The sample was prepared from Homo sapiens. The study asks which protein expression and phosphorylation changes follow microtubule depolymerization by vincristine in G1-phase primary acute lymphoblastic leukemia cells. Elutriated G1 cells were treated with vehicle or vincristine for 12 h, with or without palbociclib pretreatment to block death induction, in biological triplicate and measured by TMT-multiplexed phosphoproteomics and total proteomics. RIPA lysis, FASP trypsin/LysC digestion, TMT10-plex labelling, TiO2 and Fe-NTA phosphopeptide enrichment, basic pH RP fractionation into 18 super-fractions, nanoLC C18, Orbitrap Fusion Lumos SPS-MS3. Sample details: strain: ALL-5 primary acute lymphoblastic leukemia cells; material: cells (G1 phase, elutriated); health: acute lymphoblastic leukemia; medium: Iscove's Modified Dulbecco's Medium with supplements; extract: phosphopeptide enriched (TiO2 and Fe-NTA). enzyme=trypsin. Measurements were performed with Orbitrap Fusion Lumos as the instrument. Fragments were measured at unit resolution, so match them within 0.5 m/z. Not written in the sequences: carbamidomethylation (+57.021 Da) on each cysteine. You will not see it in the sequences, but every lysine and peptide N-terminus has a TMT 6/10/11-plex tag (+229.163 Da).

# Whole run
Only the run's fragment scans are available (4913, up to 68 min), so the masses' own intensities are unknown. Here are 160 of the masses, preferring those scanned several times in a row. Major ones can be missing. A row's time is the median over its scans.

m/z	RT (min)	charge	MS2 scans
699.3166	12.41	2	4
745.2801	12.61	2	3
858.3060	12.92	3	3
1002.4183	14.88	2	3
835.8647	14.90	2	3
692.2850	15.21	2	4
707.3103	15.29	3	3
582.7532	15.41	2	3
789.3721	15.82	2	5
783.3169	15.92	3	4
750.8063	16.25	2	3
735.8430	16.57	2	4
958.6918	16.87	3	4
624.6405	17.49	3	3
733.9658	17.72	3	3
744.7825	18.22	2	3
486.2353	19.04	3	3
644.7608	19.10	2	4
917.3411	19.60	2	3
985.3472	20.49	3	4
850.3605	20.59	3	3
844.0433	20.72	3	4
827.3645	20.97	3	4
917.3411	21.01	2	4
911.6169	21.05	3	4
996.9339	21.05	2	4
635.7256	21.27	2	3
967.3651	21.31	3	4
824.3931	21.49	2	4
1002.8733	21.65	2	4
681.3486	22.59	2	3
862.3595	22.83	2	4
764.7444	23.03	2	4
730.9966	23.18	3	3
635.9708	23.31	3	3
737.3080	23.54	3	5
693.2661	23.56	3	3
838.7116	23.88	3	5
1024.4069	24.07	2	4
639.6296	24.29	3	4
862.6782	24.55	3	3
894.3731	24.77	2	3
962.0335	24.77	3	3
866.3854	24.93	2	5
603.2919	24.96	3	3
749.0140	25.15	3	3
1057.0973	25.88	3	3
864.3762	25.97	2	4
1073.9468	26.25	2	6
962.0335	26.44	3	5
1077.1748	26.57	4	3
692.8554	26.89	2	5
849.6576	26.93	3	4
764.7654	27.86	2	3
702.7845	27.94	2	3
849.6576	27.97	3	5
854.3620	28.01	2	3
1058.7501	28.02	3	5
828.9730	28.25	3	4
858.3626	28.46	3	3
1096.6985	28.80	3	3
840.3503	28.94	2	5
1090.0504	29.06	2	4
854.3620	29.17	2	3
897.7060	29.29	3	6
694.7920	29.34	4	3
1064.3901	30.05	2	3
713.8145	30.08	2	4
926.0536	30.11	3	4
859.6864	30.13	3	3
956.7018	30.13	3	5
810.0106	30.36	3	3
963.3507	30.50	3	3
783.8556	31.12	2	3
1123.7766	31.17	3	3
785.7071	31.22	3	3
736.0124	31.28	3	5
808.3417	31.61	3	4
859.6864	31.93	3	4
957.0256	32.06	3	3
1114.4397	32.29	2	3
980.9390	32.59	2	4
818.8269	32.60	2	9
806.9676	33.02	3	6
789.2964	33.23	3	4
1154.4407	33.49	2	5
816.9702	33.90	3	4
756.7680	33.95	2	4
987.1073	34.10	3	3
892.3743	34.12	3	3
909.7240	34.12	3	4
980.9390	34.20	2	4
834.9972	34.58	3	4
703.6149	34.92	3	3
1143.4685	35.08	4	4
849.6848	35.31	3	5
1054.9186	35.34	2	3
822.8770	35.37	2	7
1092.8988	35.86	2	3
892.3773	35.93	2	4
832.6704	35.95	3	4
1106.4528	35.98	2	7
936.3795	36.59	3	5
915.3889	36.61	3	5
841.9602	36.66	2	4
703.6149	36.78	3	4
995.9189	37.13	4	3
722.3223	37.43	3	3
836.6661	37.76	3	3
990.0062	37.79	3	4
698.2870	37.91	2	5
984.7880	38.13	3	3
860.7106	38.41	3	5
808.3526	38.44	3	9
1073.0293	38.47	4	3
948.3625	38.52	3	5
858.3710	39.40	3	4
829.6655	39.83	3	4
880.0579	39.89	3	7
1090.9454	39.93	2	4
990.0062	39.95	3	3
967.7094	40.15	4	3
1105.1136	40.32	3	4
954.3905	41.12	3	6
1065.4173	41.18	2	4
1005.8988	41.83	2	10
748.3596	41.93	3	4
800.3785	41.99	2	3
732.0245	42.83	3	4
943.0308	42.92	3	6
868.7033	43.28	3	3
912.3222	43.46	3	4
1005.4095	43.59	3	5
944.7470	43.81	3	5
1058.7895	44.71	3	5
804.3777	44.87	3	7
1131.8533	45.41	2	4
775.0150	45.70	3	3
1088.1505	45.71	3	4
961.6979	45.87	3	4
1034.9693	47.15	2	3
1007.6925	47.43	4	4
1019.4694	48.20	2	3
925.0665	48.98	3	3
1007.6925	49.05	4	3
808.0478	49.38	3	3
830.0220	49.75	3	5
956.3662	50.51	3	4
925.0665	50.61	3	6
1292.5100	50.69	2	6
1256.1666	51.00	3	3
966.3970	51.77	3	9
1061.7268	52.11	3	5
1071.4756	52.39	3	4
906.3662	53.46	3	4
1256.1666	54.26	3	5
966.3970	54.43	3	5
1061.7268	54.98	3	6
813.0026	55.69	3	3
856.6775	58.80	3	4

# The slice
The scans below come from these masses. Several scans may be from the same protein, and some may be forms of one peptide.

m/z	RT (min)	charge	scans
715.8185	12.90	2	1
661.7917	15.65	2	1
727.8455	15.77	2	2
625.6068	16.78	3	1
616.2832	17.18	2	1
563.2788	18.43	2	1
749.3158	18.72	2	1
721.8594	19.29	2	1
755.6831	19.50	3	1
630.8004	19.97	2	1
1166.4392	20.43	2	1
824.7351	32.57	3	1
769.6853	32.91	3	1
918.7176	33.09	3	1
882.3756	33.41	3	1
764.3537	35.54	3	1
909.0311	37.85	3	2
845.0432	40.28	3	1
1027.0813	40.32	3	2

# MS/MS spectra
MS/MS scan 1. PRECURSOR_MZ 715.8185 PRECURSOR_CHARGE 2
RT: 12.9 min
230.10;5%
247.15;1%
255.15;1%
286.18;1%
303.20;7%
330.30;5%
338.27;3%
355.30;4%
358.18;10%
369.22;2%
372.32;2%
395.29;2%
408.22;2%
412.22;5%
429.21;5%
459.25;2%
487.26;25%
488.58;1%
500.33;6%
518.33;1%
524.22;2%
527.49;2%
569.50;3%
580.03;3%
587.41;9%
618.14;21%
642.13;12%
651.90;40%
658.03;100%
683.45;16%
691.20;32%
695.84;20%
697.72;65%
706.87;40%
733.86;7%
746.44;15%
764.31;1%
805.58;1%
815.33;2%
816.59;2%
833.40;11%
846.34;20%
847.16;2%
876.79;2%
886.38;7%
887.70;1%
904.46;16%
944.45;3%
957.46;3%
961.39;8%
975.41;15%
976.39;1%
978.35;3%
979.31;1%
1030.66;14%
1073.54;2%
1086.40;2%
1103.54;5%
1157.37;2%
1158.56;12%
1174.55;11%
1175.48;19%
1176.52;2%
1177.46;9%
Fragment ions: y2 +QR 303.20, b1 +Q 358.18, b2 +E 487.26, b3 +M 618.14, b4 +Q 746.44, b5 +S 833.40, b6 +A 904.46, b7 +G 961.39, y3-H3PO4 372.32, y4-H3PO4 429.21, y5-H3PO4 500.33, y6-H3PO4 587.41, y8-H3PO4 846.34, y9-H3PO4 975.41, b5-H2O 815.33, b6-H2O 886.38, b9-H3PO4 1158.56, a1 330.30, a2 459.25, precursor-H2O++ 706.87, y8-H3PO4 iso1 847.16, y9-H3PO4 iso1 976.39
Potential peptides:
* QEMQSAGS[+79.9663]QR (0.99)

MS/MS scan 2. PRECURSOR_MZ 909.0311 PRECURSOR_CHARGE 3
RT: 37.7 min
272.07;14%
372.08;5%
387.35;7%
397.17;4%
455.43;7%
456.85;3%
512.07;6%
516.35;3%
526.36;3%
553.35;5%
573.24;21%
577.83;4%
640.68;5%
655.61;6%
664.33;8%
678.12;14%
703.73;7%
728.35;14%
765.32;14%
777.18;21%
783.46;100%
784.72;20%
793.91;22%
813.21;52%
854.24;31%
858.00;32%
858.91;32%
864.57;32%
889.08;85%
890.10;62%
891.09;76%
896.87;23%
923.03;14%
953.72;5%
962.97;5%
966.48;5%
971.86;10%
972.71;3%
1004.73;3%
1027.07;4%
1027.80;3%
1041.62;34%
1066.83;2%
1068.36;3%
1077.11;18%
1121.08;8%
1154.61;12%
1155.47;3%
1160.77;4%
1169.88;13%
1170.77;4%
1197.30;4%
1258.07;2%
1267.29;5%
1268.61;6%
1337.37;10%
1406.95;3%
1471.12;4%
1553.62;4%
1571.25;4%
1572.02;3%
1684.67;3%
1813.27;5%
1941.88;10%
Fragment ions: y2 +PR 272.07, y3 +D 387.35, y4 +E 516.35, y5 +G 573.24, y7 +PL 783.46, y8++ +E 456.85, y9 +E 1041.62, y10 +L 1154.61, y10++ 577.83, b3 +GS[+79.9663]V 553.35, b8 1197.30, b13 1684.67, b17++ 1077.11, b19++ +GE 1169.88, b3-H3PO4 455.43, b10-H2O 1337.37, b12-H2O 1553.62, b12-H2O++ 777.18, b13-H3PO4++ 793.91, b15-H3PO4++ 923.03, b15-H2O++ 962.97, b16-H3PO4 1941.88, b19-H3PO4++ 1121.08, y14++ or y7-H2O 765.32, b15++ or b16-H3PO4++ 971.86, y10 iso1 1155.47
Potential peptides:
* GS[+79.9663]VS[+79.9663]DCSDGTSELEEPLGEDPR (0.45)
* GS[+79.9663]VSDCS[+79.9663]DGTSELEEPLGEDPR (0.35)
* GSVS[+79.9663]DCS[+79.9663]DGTSELEEPLGEDPR (0.05)

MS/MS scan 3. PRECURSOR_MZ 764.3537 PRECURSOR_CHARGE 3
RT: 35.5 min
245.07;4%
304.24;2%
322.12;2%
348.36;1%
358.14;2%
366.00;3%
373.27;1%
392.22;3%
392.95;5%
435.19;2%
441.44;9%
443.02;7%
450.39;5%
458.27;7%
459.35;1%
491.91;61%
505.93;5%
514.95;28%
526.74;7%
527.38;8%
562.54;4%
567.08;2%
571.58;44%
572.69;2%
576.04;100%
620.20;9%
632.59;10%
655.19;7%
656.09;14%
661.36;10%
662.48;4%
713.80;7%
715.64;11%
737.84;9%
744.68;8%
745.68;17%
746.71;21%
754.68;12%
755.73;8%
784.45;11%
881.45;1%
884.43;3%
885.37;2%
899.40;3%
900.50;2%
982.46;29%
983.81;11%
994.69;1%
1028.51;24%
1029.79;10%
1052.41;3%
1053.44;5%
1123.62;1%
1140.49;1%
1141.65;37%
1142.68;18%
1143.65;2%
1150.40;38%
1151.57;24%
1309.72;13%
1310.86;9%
Fragment ions: y3 +MER 435.19, y5 +PE 661.36, y8 +PGS[+79.9663] 982.46, y8++ 491.91, y9 +A 1053.44, y10 +P 1150.40, y10++ 576.04, y11++ +L 632.59, y13++ +DE 754.68, b2 +DL 458.27, b6 784.45, b7 +D 899.40, b8 +E 1028.51, b8++ 514.95, b9 +L 1141.65, b9++ 571.58, b10++ +P 620.20, b11 +A 1309.72, y8-H3PO4 884.43, y10-H3PO4 1052.41, y10-H3PO4++ 526.74, b9-H2O++ 562.54, b2 iso1 459.35, y5 iso1 662.48, b7 iso1 900.50, b9 iso1 1142.68, y10 iso1 1151.57, b11 iso1 1310.86
Potential peptides:
* DLPTGADELPAPGS[+79.9663]PEMER (0.99)

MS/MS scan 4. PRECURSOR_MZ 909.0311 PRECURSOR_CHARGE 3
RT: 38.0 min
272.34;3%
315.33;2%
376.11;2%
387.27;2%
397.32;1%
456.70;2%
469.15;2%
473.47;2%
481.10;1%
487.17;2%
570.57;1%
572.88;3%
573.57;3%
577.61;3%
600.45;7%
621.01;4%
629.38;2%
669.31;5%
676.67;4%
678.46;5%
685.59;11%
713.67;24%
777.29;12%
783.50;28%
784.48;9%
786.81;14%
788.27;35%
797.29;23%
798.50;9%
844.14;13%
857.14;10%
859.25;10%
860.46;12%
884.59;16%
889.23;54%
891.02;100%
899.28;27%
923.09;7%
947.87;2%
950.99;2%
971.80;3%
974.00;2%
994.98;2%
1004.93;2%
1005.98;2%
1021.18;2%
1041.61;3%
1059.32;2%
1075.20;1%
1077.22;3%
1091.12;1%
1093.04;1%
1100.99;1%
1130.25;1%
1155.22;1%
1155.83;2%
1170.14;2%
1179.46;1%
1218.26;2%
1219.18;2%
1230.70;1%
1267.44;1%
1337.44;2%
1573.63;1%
Fragment ions: y2 +PR 272.34, y5 +GED 573.57, y7 +PL 783.50, y9 +EE 1041.61, b10++ 678.46, b17++ 1077.22, y16-H3PO4++ 857.14, b10-H3PO4++ 629.38, b12-H2O++ 777.29, b15-H3PO4++ 923.09, y7 iso1 784.48
Potential peptides:
* GSVS[+79.9663]DCS[+79.9663]DGTSELEEPLGEDPR (0.45)
* GS[+79.9663]VS[+79.9663]DCSDGTSELEEPLGEDPR (0.15)
* GS[+79.9663]VSDCS[+79.9663]DGTSELEEPLGEDPR (0.10)
* GSVS[+79.9663]DCSDGTS[+79.9663]ELEEPLGEDPR (0.05)

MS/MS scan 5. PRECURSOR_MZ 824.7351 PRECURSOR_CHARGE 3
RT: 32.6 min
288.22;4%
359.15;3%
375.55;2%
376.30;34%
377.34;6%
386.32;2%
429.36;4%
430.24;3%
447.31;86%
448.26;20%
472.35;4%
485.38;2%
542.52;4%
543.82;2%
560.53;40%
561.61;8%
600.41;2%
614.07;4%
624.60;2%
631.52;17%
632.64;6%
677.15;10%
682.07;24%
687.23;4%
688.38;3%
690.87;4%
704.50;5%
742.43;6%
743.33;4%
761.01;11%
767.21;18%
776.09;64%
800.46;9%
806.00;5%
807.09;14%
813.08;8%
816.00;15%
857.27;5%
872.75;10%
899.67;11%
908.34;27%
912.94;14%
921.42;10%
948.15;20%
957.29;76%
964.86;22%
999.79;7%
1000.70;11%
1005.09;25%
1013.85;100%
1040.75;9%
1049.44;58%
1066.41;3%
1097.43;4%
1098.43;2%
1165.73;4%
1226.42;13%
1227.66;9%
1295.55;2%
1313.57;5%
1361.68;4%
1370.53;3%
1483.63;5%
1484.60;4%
Fragment ions: y1 +K 376.30, y2 +A 447.31, y3 +I 560.53, y4 +A 631.52, b1 +E 359.15, b2 +L 472.35, b4 +S[+79.9663]Q 767.21, b7 +NTD 1097.43, b8 +E 1226.42, b9 +S 1313.57, b10 +G 1370.53, b11 +L 1483.63, b14++ +NDE 921.42, b15++ +A 957.29, b16++ +I 1013.85, b17++ +A 1049.44, b9-H2O 1295.55, b14-H3PO4++ 872.75, b15-H2O++ 948.15, b16-H3PO4++ 964.86, b15-H3PO4++ or y15-H2O++ 908.34, y1 iso1 377.34, y2 iso1 448.26, y3 iso1 561.61, y4 iso1 632.64, b7 iso1 1098.43, b11 iso1 1484.60
Potential peptides:
* ELS[+79.9663]QNTDESGLNDEAIAK (0.95)
* ELSQNT[+79.9663]DESGLNDEAIAK (0.05)

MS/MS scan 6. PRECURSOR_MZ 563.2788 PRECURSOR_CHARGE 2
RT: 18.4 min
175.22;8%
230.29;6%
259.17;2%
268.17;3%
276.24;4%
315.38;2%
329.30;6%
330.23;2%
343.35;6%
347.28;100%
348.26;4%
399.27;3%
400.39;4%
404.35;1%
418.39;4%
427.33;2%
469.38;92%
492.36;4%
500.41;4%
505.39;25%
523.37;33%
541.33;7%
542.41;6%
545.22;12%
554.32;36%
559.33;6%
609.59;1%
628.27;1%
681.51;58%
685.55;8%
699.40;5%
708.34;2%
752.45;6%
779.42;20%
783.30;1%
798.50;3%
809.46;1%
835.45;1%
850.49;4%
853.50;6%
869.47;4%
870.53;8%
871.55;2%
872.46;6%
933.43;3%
Fragment ions: y1 +R 175.22, y2 +T 276.24, y3 +A 347.28, y5 +PD 559.33, b1 +L 343.35, b2 +G 400.39, b5 +S[+79.9663]PD 779.42, b6 +A 850.49, y2-NH3 259.17, y3-H2O 329.30, y5-H2O 541.33, y6-H3PO4 628.27, y6-H2O 708.34, y7-H3PO4 685.55, b3-H3PO4 469.38, b5-H3PO4 681.51, b6-H3PO4 752.45, b7-H3PO4 853.50, b7-H2O 933.43, a1 315.38, precursor-H2O++ 554.32
Potential peptides:
* LGS[+79.9663]PDATR (0.99)

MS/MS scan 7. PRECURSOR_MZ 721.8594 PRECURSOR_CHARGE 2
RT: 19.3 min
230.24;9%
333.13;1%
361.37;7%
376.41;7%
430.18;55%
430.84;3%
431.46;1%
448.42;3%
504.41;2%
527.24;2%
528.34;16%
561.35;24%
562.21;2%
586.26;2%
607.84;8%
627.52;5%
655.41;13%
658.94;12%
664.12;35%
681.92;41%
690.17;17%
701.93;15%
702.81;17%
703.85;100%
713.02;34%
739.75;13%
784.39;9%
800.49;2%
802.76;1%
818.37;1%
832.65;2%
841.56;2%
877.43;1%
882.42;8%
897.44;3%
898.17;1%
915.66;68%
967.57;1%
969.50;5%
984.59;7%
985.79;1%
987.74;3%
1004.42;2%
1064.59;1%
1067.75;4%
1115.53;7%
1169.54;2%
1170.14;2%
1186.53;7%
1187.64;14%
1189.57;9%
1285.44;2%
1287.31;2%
Fragment ions: y1 +K 376.41, y2 +Q 504.41, y3 +G 561.35, y6 +PQE 915.66, b1 +M 361.37, b2 +S[+79.9663] 528.34, b5 +PQE 882.42, b7 +GQ 1067.75, y7-H3PO4 984.59, y7-H2O 1064.59, b2-H3PO4 430.18, b4-H3PO4 655.41, b5-H3PO4 784.39, b6-H3PO4 841.56, b7-H3PO4 969.50, precursor-H2O++ 713.02, y3 iso1 562.21
Potential peptides:
* MS[+79.9663]PQEGQK (0.99)

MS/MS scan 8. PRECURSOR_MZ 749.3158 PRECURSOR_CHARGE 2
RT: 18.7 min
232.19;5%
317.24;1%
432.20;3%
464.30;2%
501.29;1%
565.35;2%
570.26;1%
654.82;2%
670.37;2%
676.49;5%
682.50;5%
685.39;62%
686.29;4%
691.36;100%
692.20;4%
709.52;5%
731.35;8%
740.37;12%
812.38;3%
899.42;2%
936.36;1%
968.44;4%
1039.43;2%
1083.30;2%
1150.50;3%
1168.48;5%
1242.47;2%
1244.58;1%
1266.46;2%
Fragment ions: y2 +GR 232.19, y4 +AE 432.20, b1 +S 317.24, b2 +F 464.30, b3 +T 565.35, b5 +CS 812.38, b6 +S 899.42, b9 +S[+79.9663]AE 1266.46, y5-H3PO4 501.29, y9-H3PO4 936.36, b7-H3PO4 968.44, b8-H3PO4 1039.43, b9-H3PO4 1168.48, precursor-H2O++ 740.37
Potential peptides:
* SFTCSSS[+79.9663]AEGR (0.95)

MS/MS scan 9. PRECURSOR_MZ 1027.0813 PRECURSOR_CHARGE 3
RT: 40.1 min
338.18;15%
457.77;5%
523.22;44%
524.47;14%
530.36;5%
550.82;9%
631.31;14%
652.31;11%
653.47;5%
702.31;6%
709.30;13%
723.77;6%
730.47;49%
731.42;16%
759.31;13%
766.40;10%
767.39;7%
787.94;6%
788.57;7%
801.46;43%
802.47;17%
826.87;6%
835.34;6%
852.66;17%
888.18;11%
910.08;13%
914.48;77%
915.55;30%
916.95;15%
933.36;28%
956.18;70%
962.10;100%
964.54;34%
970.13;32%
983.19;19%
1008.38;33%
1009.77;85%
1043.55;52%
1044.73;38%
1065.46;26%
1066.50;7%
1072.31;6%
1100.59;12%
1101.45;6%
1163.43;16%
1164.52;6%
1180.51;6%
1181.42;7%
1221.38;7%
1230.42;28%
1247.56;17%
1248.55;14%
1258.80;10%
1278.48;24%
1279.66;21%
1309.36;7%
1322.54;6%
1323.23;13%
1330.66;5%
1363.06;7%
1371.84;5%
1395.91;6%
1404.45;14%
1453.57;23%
Fragment ions: y2 +YR 338.18, y4 +GQ 523.22, y5 +E 652.31, y6 +G 709.30, y7 +G 766.40, y8 +S[+79.9663] 933.36, y10 +TE 1163.43, y11 +D 1278.48, y15++ 916.95, b3 +GQD 530.36, b4 +T 631.31, b5 +V 730.47, b6 +A 801.46, b7 +I 914.48, b7++ 457.77, b8 +E 1043.55, b9 +G 1100.59, b9++ 550.82, b10 +F 1247.56, b16++ 1009.77, y8-H3PO4 835.34, y9-H3PO4 964.54, y10-H3PO4 1065.46, y11-H3PO4 1180.51, y17-H3PO4++ 970.13, b11-H3PO4 1330.66, b13-H3PO4++ 787.94, b14-H3PO4++ 852.66, b15-H3PO4++ 910.08, b22-H3PO4++ 1258.80, b23-H3PO4++ 1322.54, b24-H3PO4++ 1404.45, a5 702.31, y5 iso1 653.47, b5 iso1 731.42, b6 iso1 802.47, b7 iso1 915.55, b8 iso1 1044.73, y10-H3PO4 iso1 1066.50, b9 iso1 1101.45, y10 iso1 1164.52, b10 iso1 1248.55, y11 iso1 1279.66
Potential peptides:
* GQDTVAIEGFT[+79.9663]DEEDTES[+79.9663]GGEGQYR (0.99)

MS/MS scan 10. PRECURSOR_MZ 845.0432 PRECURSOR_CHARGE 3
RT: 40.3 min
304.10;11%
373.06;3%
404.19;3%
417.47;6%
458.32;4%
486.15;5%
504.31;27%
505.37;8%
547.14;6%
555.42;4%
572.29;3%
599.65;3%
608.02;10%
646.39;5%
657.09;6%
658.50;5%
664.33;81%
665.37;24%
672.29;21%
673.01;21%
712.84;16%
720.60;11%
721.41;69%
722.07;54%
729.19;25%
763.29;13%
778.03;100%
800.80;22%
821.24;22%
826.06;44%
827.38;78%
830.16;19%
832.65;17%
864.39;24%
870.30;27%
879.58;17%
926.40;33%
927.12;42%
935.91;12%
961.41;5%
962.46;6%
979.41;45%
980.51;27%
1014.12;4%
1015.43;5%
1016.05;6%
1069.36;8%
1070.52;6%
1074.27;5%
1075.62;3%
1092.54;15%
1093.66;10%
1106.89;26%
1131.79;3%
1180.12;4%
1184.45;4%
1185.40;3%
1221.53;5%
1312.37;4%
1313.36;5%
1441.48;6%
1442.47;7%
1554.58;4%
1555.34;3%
Fragment ions: y2 +ER 304.10, y4 +SI 504.31, y5 +C 664.33, y7 +SI 864.39, y8 +D 979.41, y9 +I 1092.54, y10 +E 1221.53, b2 +VE 458.32, b3 +N 572.29, b7 1069.36, b8 +D 1184.45, b10 +QE 1441.48, b10++ 721.41, b11 +I 1554.58, b11++ 778.03, b14++ +DSI 935.91, b15++ +C 1015.43, b18++ +SIE 1180.12, y5-H2O 646.39, y8-H2O 961.41, y8-NH3 962.46, b9-H3PO4++ 608.02, b10-H3PO4++ 672.29, b11-H3PO4++ 729.19, b13-H3PO4++ 830.16, b14-H2O++ 926.40, y4 iso1 505.37, y5 iso1 665.37, y8 iso1 980.51, b7 iso1 1070.52, y9 iso1 1093.66, b8 iso1 1185.40
Potential peptides:
* VENGS[+79.9663]LCDQEIDSICSIER (0.99)

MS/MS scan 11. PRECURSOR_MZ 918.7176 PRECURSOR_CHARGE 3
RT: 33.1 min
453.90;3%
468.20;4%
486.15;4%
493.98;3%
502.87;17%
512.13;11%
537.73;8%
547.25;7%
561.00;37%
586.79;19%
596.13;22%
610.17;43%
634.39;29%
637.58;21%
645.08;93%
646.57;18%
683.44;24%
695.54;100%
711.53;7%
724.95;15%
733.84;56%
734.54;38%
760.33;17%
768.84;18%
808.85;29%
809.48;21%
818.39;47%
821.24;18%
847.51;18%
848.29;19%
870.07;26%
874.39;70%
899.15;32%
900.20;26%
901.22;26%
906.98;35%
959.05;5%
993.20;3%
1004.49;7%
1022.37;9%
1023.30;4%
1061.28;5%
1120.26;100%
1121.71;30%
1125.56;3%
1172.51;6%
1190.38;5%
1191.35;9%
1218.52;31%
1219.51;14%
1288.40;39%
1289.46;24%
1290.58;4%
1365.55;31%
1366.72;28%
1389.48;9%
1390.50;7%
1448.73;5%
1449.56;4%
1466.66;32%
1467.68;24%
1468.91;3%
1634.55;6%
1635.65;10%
Fragment ions: y6 821.24, y9 +PSD 1120.26, y10 +A 1191.35, y11 +P 1288.40, y11++ 645.08, y12 +T 1389.48, y12++ 695.54, y13++ +F 768.84, y14 +V 1635.65, b3 +ETS 547.25, b4 +S 634.39, b8 1004.49, b8++ 502.87, b10 +DV 1218.52, b11 +F 1365.55, b11++ 683.44, b12 +T 1466.66, b12++ 733.84, y9-H3PO4 1022.37, y12-H3PO4++ 646.57, b12-H2O 1448.73, b12-H2O++ 724.95, b14-H2O++ 808.85, y8++ or y9-H3PO4++ 512.13, y10++ or y11-H3PO4++ 596.13, a6 or y13-NH3++ 760.33, y14++ or b14++ 818.39, b10 iso1 1219.51, y11 iso1 1289.46, b11 iso1 1366.72, y12 iso1 1390.50, b12-H2O iso1 1449.56, b12 iso1 1467.68
Potential peptides:
* ETSSPGTDDVFTPAPSDS[+79.9663]PS[+79.9663]SQR (0.45)
* ETSSPGTDDVFTPAPSDS[+79.9663]PSS[+79.9663]QR (0.35)
* ETSSPGTDDVFTPAPSDSPS[+79.9663]S[+79.9663]QR (0.10)
* ETSSPGTDDVFTPAPS[+79.9663]DS[+79.9663]PSSQR (0.05)

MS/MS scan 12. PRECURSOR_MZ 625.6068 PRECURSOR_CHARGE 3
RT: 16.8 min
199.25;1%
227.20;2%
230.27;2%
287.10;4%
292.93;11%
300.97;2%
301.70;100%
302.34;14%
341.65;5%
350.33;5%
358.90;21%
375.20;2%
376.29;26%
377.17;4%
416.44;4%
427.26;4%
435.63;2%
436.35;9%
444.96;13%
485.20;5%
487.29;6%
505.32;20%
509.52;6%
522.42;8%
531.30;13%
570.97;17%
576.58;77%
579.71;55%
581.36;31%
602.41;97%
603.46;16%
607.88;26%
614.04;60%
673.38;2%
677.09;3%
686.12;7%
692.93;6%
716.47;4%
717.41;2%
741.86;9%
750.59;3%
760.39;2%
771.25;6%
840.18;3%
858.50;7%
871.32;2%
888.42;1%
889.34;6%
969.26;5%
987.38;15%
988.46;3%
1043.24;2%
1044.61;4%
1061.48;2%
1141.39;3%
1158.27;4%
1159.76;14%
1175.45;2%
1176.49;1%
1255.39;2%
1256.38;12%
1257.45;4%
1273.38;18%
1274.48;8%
Fragment ions: y1 +K 376.29, y2 +E 505.32, y3 +P 602.41, y3++ 301.70, y4 +N 716.47, y4++ 358.90, y5++ +D 416.44, y6 +G 888.42, y6++ 444.96, y7++ +E 509.52, b1 +G 287.10, b5 771.25, b7 +SE 987.38, b9++ +GD 579.71, b10 +N 1273.38, y2-H2O 487.29, b5-H3PO4 673.38, b6-H3PO4 760.39, b7-H3PO4 889.34, b7-H2O++ 485.20, b9-H3PO4 1061.48, b9-H2O 1141.39, b9-H3PO4++ 531.30, b10-H3PO4 1175.45, y1 iso1 377.17, y3 iso1 603.46, y4 iso1 717.41, b7 iso1 988.46, b10-H3PO4 iso1 1176.49, b10 iso1 1274.48
Potential peptides:
* GSDS[+79.9663]DSEGDNPEK (0.50)
* GS[+79.9663]DSDSEGDNPEK (0.50)

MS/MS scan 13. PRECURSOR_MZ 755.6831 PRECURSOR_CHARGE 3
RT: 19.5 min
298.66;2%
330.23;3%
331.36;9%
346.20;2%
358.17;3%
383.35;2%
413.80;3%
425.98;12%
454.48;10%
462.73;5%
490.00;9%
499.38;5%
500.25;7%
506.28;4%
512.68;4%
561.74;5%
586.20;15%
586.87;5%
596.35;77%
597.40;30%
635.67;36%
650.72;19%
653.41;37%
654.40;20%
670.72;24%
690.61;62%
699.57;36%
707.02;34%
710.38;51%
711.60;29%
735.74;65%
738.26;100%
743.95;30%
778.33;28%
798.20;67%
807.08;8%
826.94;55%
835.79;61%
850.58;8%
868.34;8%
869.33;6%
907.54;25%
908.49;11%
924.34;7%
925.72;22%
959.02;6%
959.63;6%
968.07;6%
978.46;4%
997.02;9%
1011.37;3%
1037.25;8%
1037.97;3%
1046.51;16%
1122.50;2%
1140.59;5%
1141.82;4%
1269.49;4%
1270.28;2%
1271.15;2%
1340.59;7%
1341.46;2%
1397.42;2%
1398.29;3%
Fragment ions: y3 +GVR 331.36, y5 +PA 499.38, y6 +P 596.35, y7 +G 653.41, y8 +G 710.38, y10 +GT 868.34, y11 +G 925.72, y16++ 735.74, b1 +Q 358.17, b3 +AA 500.25, b6 +S[+79.9663]QE 924.34, b7 +S 1011.37, b8 +E 1140.59, b9 +E 1269.49, b10 +A 1340.59, b10++ 670.72, b11 +G 1397.42, b11++ 699.57, b14++ +GTG 807.08, b15++ +G 835.79, b18++ +PPA 968.07, y10-H2O++ 425.98, y11-H2O++ 454.48, y12-H2O++ 490.00, b8-H2O 1122.50, b11-H3PO4++ 650.72, b11-H2O++ 690.61, b18-H2O++ 959.02, a1 330.23, b13++ or b5-NH3 778.33, y11-H2O or b6-NH3 907.54, y6 iso1 597.40, y7 iso1 654.40, b10 iso1 1341.46
Potential peptides:
* QAAS[+79.9663]QESEEAGGTGGPPAGVR (0.98)

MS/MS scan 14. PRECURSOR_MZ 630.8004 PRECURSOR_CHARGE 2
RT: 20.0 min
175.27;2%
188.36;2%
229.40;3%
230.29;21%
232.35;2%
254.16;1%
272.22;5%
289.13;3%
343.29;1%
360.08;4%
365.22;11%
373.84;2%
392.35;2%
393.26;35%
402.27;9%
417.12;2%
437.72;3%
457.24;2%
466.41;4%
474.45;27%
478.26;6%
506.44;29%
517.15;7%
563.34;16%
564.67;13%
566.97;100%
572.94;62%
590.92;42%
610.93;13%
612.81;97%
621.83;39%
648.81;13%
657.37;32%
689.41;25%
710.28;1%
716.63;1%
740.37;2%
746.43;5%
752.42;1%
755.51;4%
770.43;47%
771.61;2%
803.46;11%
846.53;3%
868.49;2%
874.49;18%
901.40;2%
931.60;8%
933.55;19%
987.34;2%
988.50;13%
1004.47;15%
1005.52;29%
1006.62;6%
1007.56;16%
Fragment ions: y1 +R 175.27, y3 +GG 289.13, y4 +A 360.08, y6 +GG 474.45, y9 +GGS[+79.9663] 755.51, y10 +L 868.49, b1 +Y 393.26, b2 +L 506.44, b3 +G 563.34, y9-H3PO4 657.37, y10-H3PO4 770.43, b5-H3PO4 689.41, b6-H3PO4 746.43, b7-H3PO4 803.46, b8-H3PO4 874.49, b9-H3PO4 931.60, b10-H3PO4 988.50, a1 365.22, a2 478.26, precursor-H2O++ 621.83, y10-H3PO4 iso1 771.61
Potential peptides:
* YLGGS[+79.9663]GGAGGR (0.99)

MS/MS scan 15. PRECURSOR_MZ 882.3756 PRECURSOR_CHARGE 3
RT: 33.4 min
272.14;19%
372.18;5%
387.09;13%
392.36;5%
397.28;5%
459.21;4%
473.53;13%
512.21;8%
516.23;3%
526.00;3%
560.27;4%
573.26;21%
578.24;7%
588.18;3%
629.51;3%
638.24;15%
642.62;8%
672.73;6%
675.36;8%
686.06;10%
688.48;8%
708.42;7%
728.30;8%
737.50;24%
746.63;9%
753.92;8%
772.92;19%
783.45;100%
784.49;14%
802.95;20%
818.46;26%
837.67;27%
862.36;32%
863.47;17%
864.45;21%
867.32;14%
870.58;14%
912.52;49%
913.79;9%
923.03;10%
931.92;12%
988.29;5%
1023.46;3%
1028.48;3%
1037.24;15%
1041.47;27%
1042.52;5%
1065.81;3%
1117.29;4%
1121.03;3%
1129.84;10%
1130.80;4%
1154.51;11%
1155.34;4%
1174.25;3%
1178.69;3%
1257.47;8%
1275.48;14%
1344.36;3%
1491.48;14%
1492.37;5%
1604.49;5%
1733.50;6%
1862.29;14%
Fragment ions: y2 +PR 272.14, y3 +D 387.09, y4 +E 516.23, y5 +G 573.26, y7 +PL 783.45, y7++ 392.36, y8 +E 912.52, y9 +E 1041.47, y10 +L 1154.51, y11++ +E 642.62, y12++ +S 686.06, b3 +GSV 473.53, b4 +S 560.27, b5 +D 675.36, b8 +CS[+79.9663]D 1117.29, b9 +G 1174.25, b10 +T 1275.48, b10++ 638.24, b12 +SE 1491.48, b12++ 746.63, b13 +L 1604.49, b13++ 802.95, b14 +E 1733.50, b14++ 867.32, b17++ +EPL 1037.24, b19++ +GE 1129.84, y9-H2O 1023.46, b10-H2O 1257.47, b11-H2O++ 672.73, b12-H2O++ 737.50, b13-H3PO4++ 753.92, b14-H3PO4++ 818.46, b15-H2O++ 923.03, b17-H3PO4++ 988.29, b19-H2O++ 1121.03, b20-H2O++ 1178.69, y7 iso1 784.49, y9 iso1 1042.52, y10 iso1 1155.34, b12 iso1 1492.37
Potential peptides:
* GSVSDCS[+79.9663]DGTSELEEPLGEDPR (0.95)

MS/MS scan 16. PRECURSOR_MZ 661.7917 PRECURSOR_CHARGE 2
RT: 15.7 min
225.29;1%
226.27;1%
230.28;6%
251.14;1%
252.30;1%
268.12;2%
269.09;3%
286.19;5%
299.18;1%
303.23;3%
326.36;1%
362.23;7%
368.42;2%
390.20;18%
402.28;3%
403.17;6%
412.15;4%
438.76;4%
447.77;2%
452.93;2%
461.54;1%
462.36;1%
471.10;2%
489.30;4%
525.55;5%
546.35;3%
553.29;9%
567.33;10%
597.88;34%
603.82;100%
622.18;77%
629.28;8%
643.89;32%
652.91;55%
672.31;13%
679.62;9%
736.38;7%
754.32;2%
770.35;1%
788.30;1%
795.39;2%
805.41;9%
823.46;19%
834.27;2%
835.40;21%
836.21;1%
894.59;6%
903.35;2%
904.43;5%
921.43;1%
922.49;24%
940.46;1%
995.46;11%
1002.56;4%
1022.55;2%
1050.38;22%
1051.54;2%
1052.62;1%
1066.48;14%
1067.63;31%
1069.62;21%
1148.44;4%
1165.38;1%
Fragment ions: y2 +QR 303.23, y3 +V 402.28, y4 +S 489.30, y5 +G 546.35, b1 +C 390.20, b2 +Y 553.29, b8 1148.44, y2-NH3 286.19, y7-H3PO4 672.31, y8-H3PO4 835.40, b3-H3PO4 622.18, b5-H3PO4 736.38, b6-H3PO4 823.46, b7-H3PO4 922.49, b7-H2O 1002.56, b8-H3PO4 1050.38, a1 362.23, precursor-H2O++ 652.91, y8-H3PO4 iso1 836.21, b8-H3PO4 iso1 1051.54
Potential peptides:
* CYS[+79.9663]GGSVQR (0.99)

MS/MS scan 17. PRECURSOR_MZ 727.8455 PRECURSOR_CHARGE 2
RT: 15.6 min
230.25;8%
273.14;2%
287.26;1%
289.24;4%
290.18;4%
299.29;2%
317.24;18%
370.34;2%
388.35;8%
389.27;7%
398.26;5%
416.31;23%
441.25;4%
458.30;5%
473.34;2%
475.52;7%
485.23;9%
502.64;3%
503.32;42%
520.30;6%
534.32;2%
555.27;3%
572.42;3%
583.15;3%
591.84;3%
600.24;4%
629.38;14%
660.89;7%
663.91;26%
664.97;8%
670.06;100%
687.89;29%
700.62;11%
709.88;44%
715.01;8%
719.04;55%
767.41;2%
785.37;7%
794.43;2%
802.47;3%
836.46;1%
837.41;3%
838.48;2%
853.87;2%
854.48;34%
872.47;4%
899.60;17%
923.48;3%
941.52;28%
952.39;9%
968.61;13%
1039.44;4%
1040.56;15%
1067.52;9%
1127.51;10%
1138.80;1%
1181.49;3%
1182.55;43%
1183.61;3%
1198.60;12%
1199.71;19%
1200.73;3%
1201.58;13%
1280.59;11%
Fragment ions: y2 +DR 290.18, y3 +V 389.27, y5 +NS[+79.9663] 670.06, y8 +PQG 952.39, y9 +S 1039.44, y9++ 520.30, b1 +S 317.24, b2 +V 416.31, b3 +S 503.32, b4 +P 600.24, b6 +QG 785.37, b7 +N 899.60, b10 +S[+79.9663]VD 1280.59, y2-NH3 273.14, y4-H3PO4 458.30, y6-H3PO4 629.38, y7-H2O 837.41, y8-H3PO4 854.48, y9-H3PO4 941.52, y10-H3PO4 1040.56, b2-H2O 398.26, b3-H2O 485.23, b6-H2O 767.41, b8-H3PO4 968.61, b9-H3PO4 1067.52, b10-H3PO4 1182.55, a1 289.24, a2 388.35, precursor-H2O++ 719.04, b10-H3PO4 iso1 1183.61
Potential peptides:
* SVSPQGNS[+79.9663]VDR (0.99)

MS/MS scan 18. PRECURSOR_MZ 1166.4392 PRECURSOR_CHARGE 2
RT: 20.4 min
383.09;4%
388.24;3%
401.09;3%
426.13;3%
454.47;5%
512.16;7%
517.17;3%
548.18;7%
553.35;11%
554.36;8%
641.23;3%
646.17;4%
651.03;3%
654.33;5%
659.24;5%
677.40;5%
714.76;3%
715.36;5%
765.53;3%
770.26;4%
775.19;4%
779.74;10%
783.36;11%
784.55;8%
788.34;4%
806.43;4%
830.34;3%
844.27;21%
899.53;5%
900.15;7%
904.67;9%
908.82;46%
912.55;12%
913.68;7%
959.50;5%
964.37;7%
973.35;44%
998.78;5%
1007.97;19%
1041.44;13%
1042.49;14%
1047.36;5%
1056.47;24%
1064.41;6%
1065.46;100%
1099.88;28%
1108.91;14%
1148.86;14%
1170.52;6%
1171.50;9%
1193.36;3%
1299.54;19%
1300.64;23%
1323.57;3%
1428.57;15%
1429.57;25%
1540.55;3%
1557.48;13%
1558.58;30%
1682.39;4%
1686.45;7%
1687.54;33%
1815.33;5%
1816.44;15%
Fragment ions: y4 517.17, y5 +E 646.17, y6 +E 775.19, b3 +SHV 553.35, b4 +T 654.33, b5 +E 783.36, b6 +E 912.55, b7 +E 1041.44, b8 +E 1170.52, b9 +E 1299.54, b10 +E 1428.57, b10++ 714.76, b11 +E 1557.48, b12++ +E 844.27, b13++ +E 908.82, b14++ +E 973.35, y5-H3PO4 548.18, y9-H3PO4 1064.41, y10-H3PO4 1193.36, y16-H3PO4++ 959.50, b11-NH3 1540.55, a2 426.13, b6 iso1 913.68
Potential peptides:
* SHVTEEEEEEEEEESDS[+79.9663] (0.95)

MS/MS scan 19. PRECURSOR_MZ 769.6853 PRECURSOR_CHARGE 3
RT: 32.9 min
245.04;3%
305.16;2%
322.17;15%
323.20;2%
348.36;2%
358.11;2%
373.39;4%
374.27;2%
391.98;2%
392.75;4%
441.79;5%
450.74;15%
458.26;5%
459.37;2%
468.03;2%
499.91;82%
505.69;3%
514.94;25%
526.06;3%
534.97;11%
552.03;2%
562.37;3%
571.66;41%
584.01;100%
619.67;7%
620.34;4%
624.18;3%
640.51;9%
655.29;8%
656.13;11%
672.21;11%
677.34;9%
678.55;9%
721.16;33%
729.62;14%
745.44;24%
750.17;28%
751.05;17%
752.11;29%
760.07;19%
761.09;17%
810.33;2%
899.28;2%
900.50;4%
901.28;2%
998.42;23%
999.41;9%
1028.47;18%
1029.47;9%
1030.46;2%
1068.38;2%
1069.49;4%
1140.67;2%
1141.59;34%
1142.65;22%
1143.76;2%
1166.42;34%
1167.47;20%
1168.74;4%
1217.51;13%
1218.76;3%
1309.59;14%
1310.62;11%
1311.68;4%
Relative to scan 3, this peptide measures about 15.99 Da heavier. Shared peaks include that scan's b2, b8, b8++, b9, b9++ and b11. Shifted by that mass, divided by the ion's charge: that scan's y5 to 677.34, y8 to 998.42, y8++ to 499.91, y9 to 1069.49, y10 to 1166.42.
Fragment ions: y5 677.34, y8 +PGS[+79.9663] 998.42, y8++ 499.91, y9 +A 1069.49, y10 +P 1166.42, y10++ 584.01, y11++ +L 640.51, b2 +DL 458.26, b8 1028.47, b8++ 514.94, b9 +L 1141.59, b9++ 571.66, b11 +PA 1309.59, b11++ 655.29, y8-H3PO4 900.50, y10-H3PO4 1068.38, y10-H3PO4++ or y9++ 534.97, b4 or y12-H3PO4++ 656.13, b2 iso1 459.37, y8 iso1 999.41, b8 iso1 1029.47, b9 iso1 1142.65, y10 iso1 1167.47, b11 iso1 1310.62
Potential peptides:
* DLPTGADELPAPGS[+79.9663]PEM[+15.9949]ER (0.99)

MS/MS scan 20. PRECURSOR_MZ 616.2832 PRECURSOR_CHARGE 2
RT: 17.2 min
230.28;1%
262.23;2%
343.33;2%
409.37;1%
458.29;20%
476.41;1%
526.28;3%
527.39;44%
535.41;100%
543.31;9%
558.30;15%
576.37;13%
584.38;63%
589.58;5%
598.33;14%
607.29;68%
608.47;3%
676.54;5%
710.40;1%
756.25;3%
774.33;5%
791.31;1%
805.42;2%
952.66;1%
Fragment ions: y2 +SR 262.23, y6 774.33, b1 +L 343.33, b2 +D 458.29, y6-H3PO4 676.54, y6-H2O 756.25, y7-H3PO4 791.31, b3-H3PO4 527.39, b5-H2O 805.42
Potential peptides:
* LDS[+79.9663]PTM[+15.9949]SR (0.99)

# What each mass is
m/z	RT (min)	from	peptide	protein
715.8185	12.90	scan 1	QEMQSAGS[+79.9663]QR	HNRNPA3
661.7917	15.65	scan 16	CYS[+79.9663]GGSVQR	FAM53B
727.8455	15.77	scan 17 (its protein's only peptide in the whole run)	SVSPQGNS[+79.9663]VDR	NCF4 (rests on one peptide)
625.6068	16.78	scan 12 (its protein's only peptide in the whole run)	GSDS[+79.9663]DSEGDNPEK (site uncertain)	VPS4A (rests on one peptide)
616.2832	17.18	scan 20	LDS[+79.9663]PTM[+15.9949]SR	SLC9A1
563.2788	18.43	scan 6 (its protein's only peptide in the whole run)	LGS[+79.9663]PDATR	RGS14 (rests on one peptide)
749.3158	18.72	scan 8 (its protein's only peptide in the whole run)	SFTCSSS[+79.9663]AEGR	INPP5D (rests on one peptide)
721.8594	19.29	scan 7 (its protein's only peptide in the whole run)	MS[+79.9663]PQEGQK	TRIM22 (rests on one peptide)
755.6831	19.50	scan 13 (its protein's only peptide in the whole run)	QAAS[+79.9663]QESEEAGGTGGPPAGVR	KANK2 (rests on one peptide)
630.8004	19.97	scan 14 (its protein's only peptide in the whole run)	YLGGS[+79.9663]GGAGGR	SAMD1 (rests on one peptide)
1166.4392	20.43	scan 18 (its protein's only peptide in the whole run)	SHVTEEEEEEEEEESDS[+79.9663]	SNAPC5 (rests on one peptide)
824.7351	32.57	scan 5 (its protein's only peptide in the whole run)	ELS[+79.9663]QNTDESGLNDEAIAK (site uncertain)	RFC1 (rests on one peptide)
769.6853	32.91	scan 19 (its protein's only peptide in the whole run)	DLPTGADELPAPGS[+79.9663]PEM[+15.9949]ER	PIK3R6 (rests on one peptide)
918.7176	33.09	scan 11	ETSSPGTDDVFTPAPSDS[+79.9663]PS[+79.9663]SQR (site uncertain)	SLC9A1
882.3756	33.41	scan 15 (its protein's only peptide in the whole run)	GSVSDCS[+79.9663]DGTSELEEPLGEDPR	ERF (rests on one peptide)
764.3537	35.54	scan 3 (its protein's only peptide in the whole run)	DLPTGADELPAPGS[+79.9663]PEMER	PIK3R6 (rests on one peptide)
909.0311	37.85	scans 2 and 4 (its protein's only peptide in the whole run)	GSVS[+79.9663]DCS[+79.9663]DGTSELEEPLGEDPR (only a guess)	ERF, if the peptide is right (rests on one peptide)
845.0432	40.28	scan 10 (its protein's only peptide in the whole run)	VENGS[+79.9663]LCDQEIDSICSIER	PTEN (rests on one peptide)
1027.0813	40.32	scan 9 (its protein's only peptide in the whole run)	GQDTVAIEGFT[+79.9663]DEEDTES[+79.9663]GGEGQYR	QSER1 (rests on one peptide)

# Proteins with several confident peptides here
- Scans 11 and 20: 2 peptides of Sodium/hydrogen exchanger 1 (SLC9A1, P19634). These scans cover residues 691-698 and 768-790 of its 815 residues.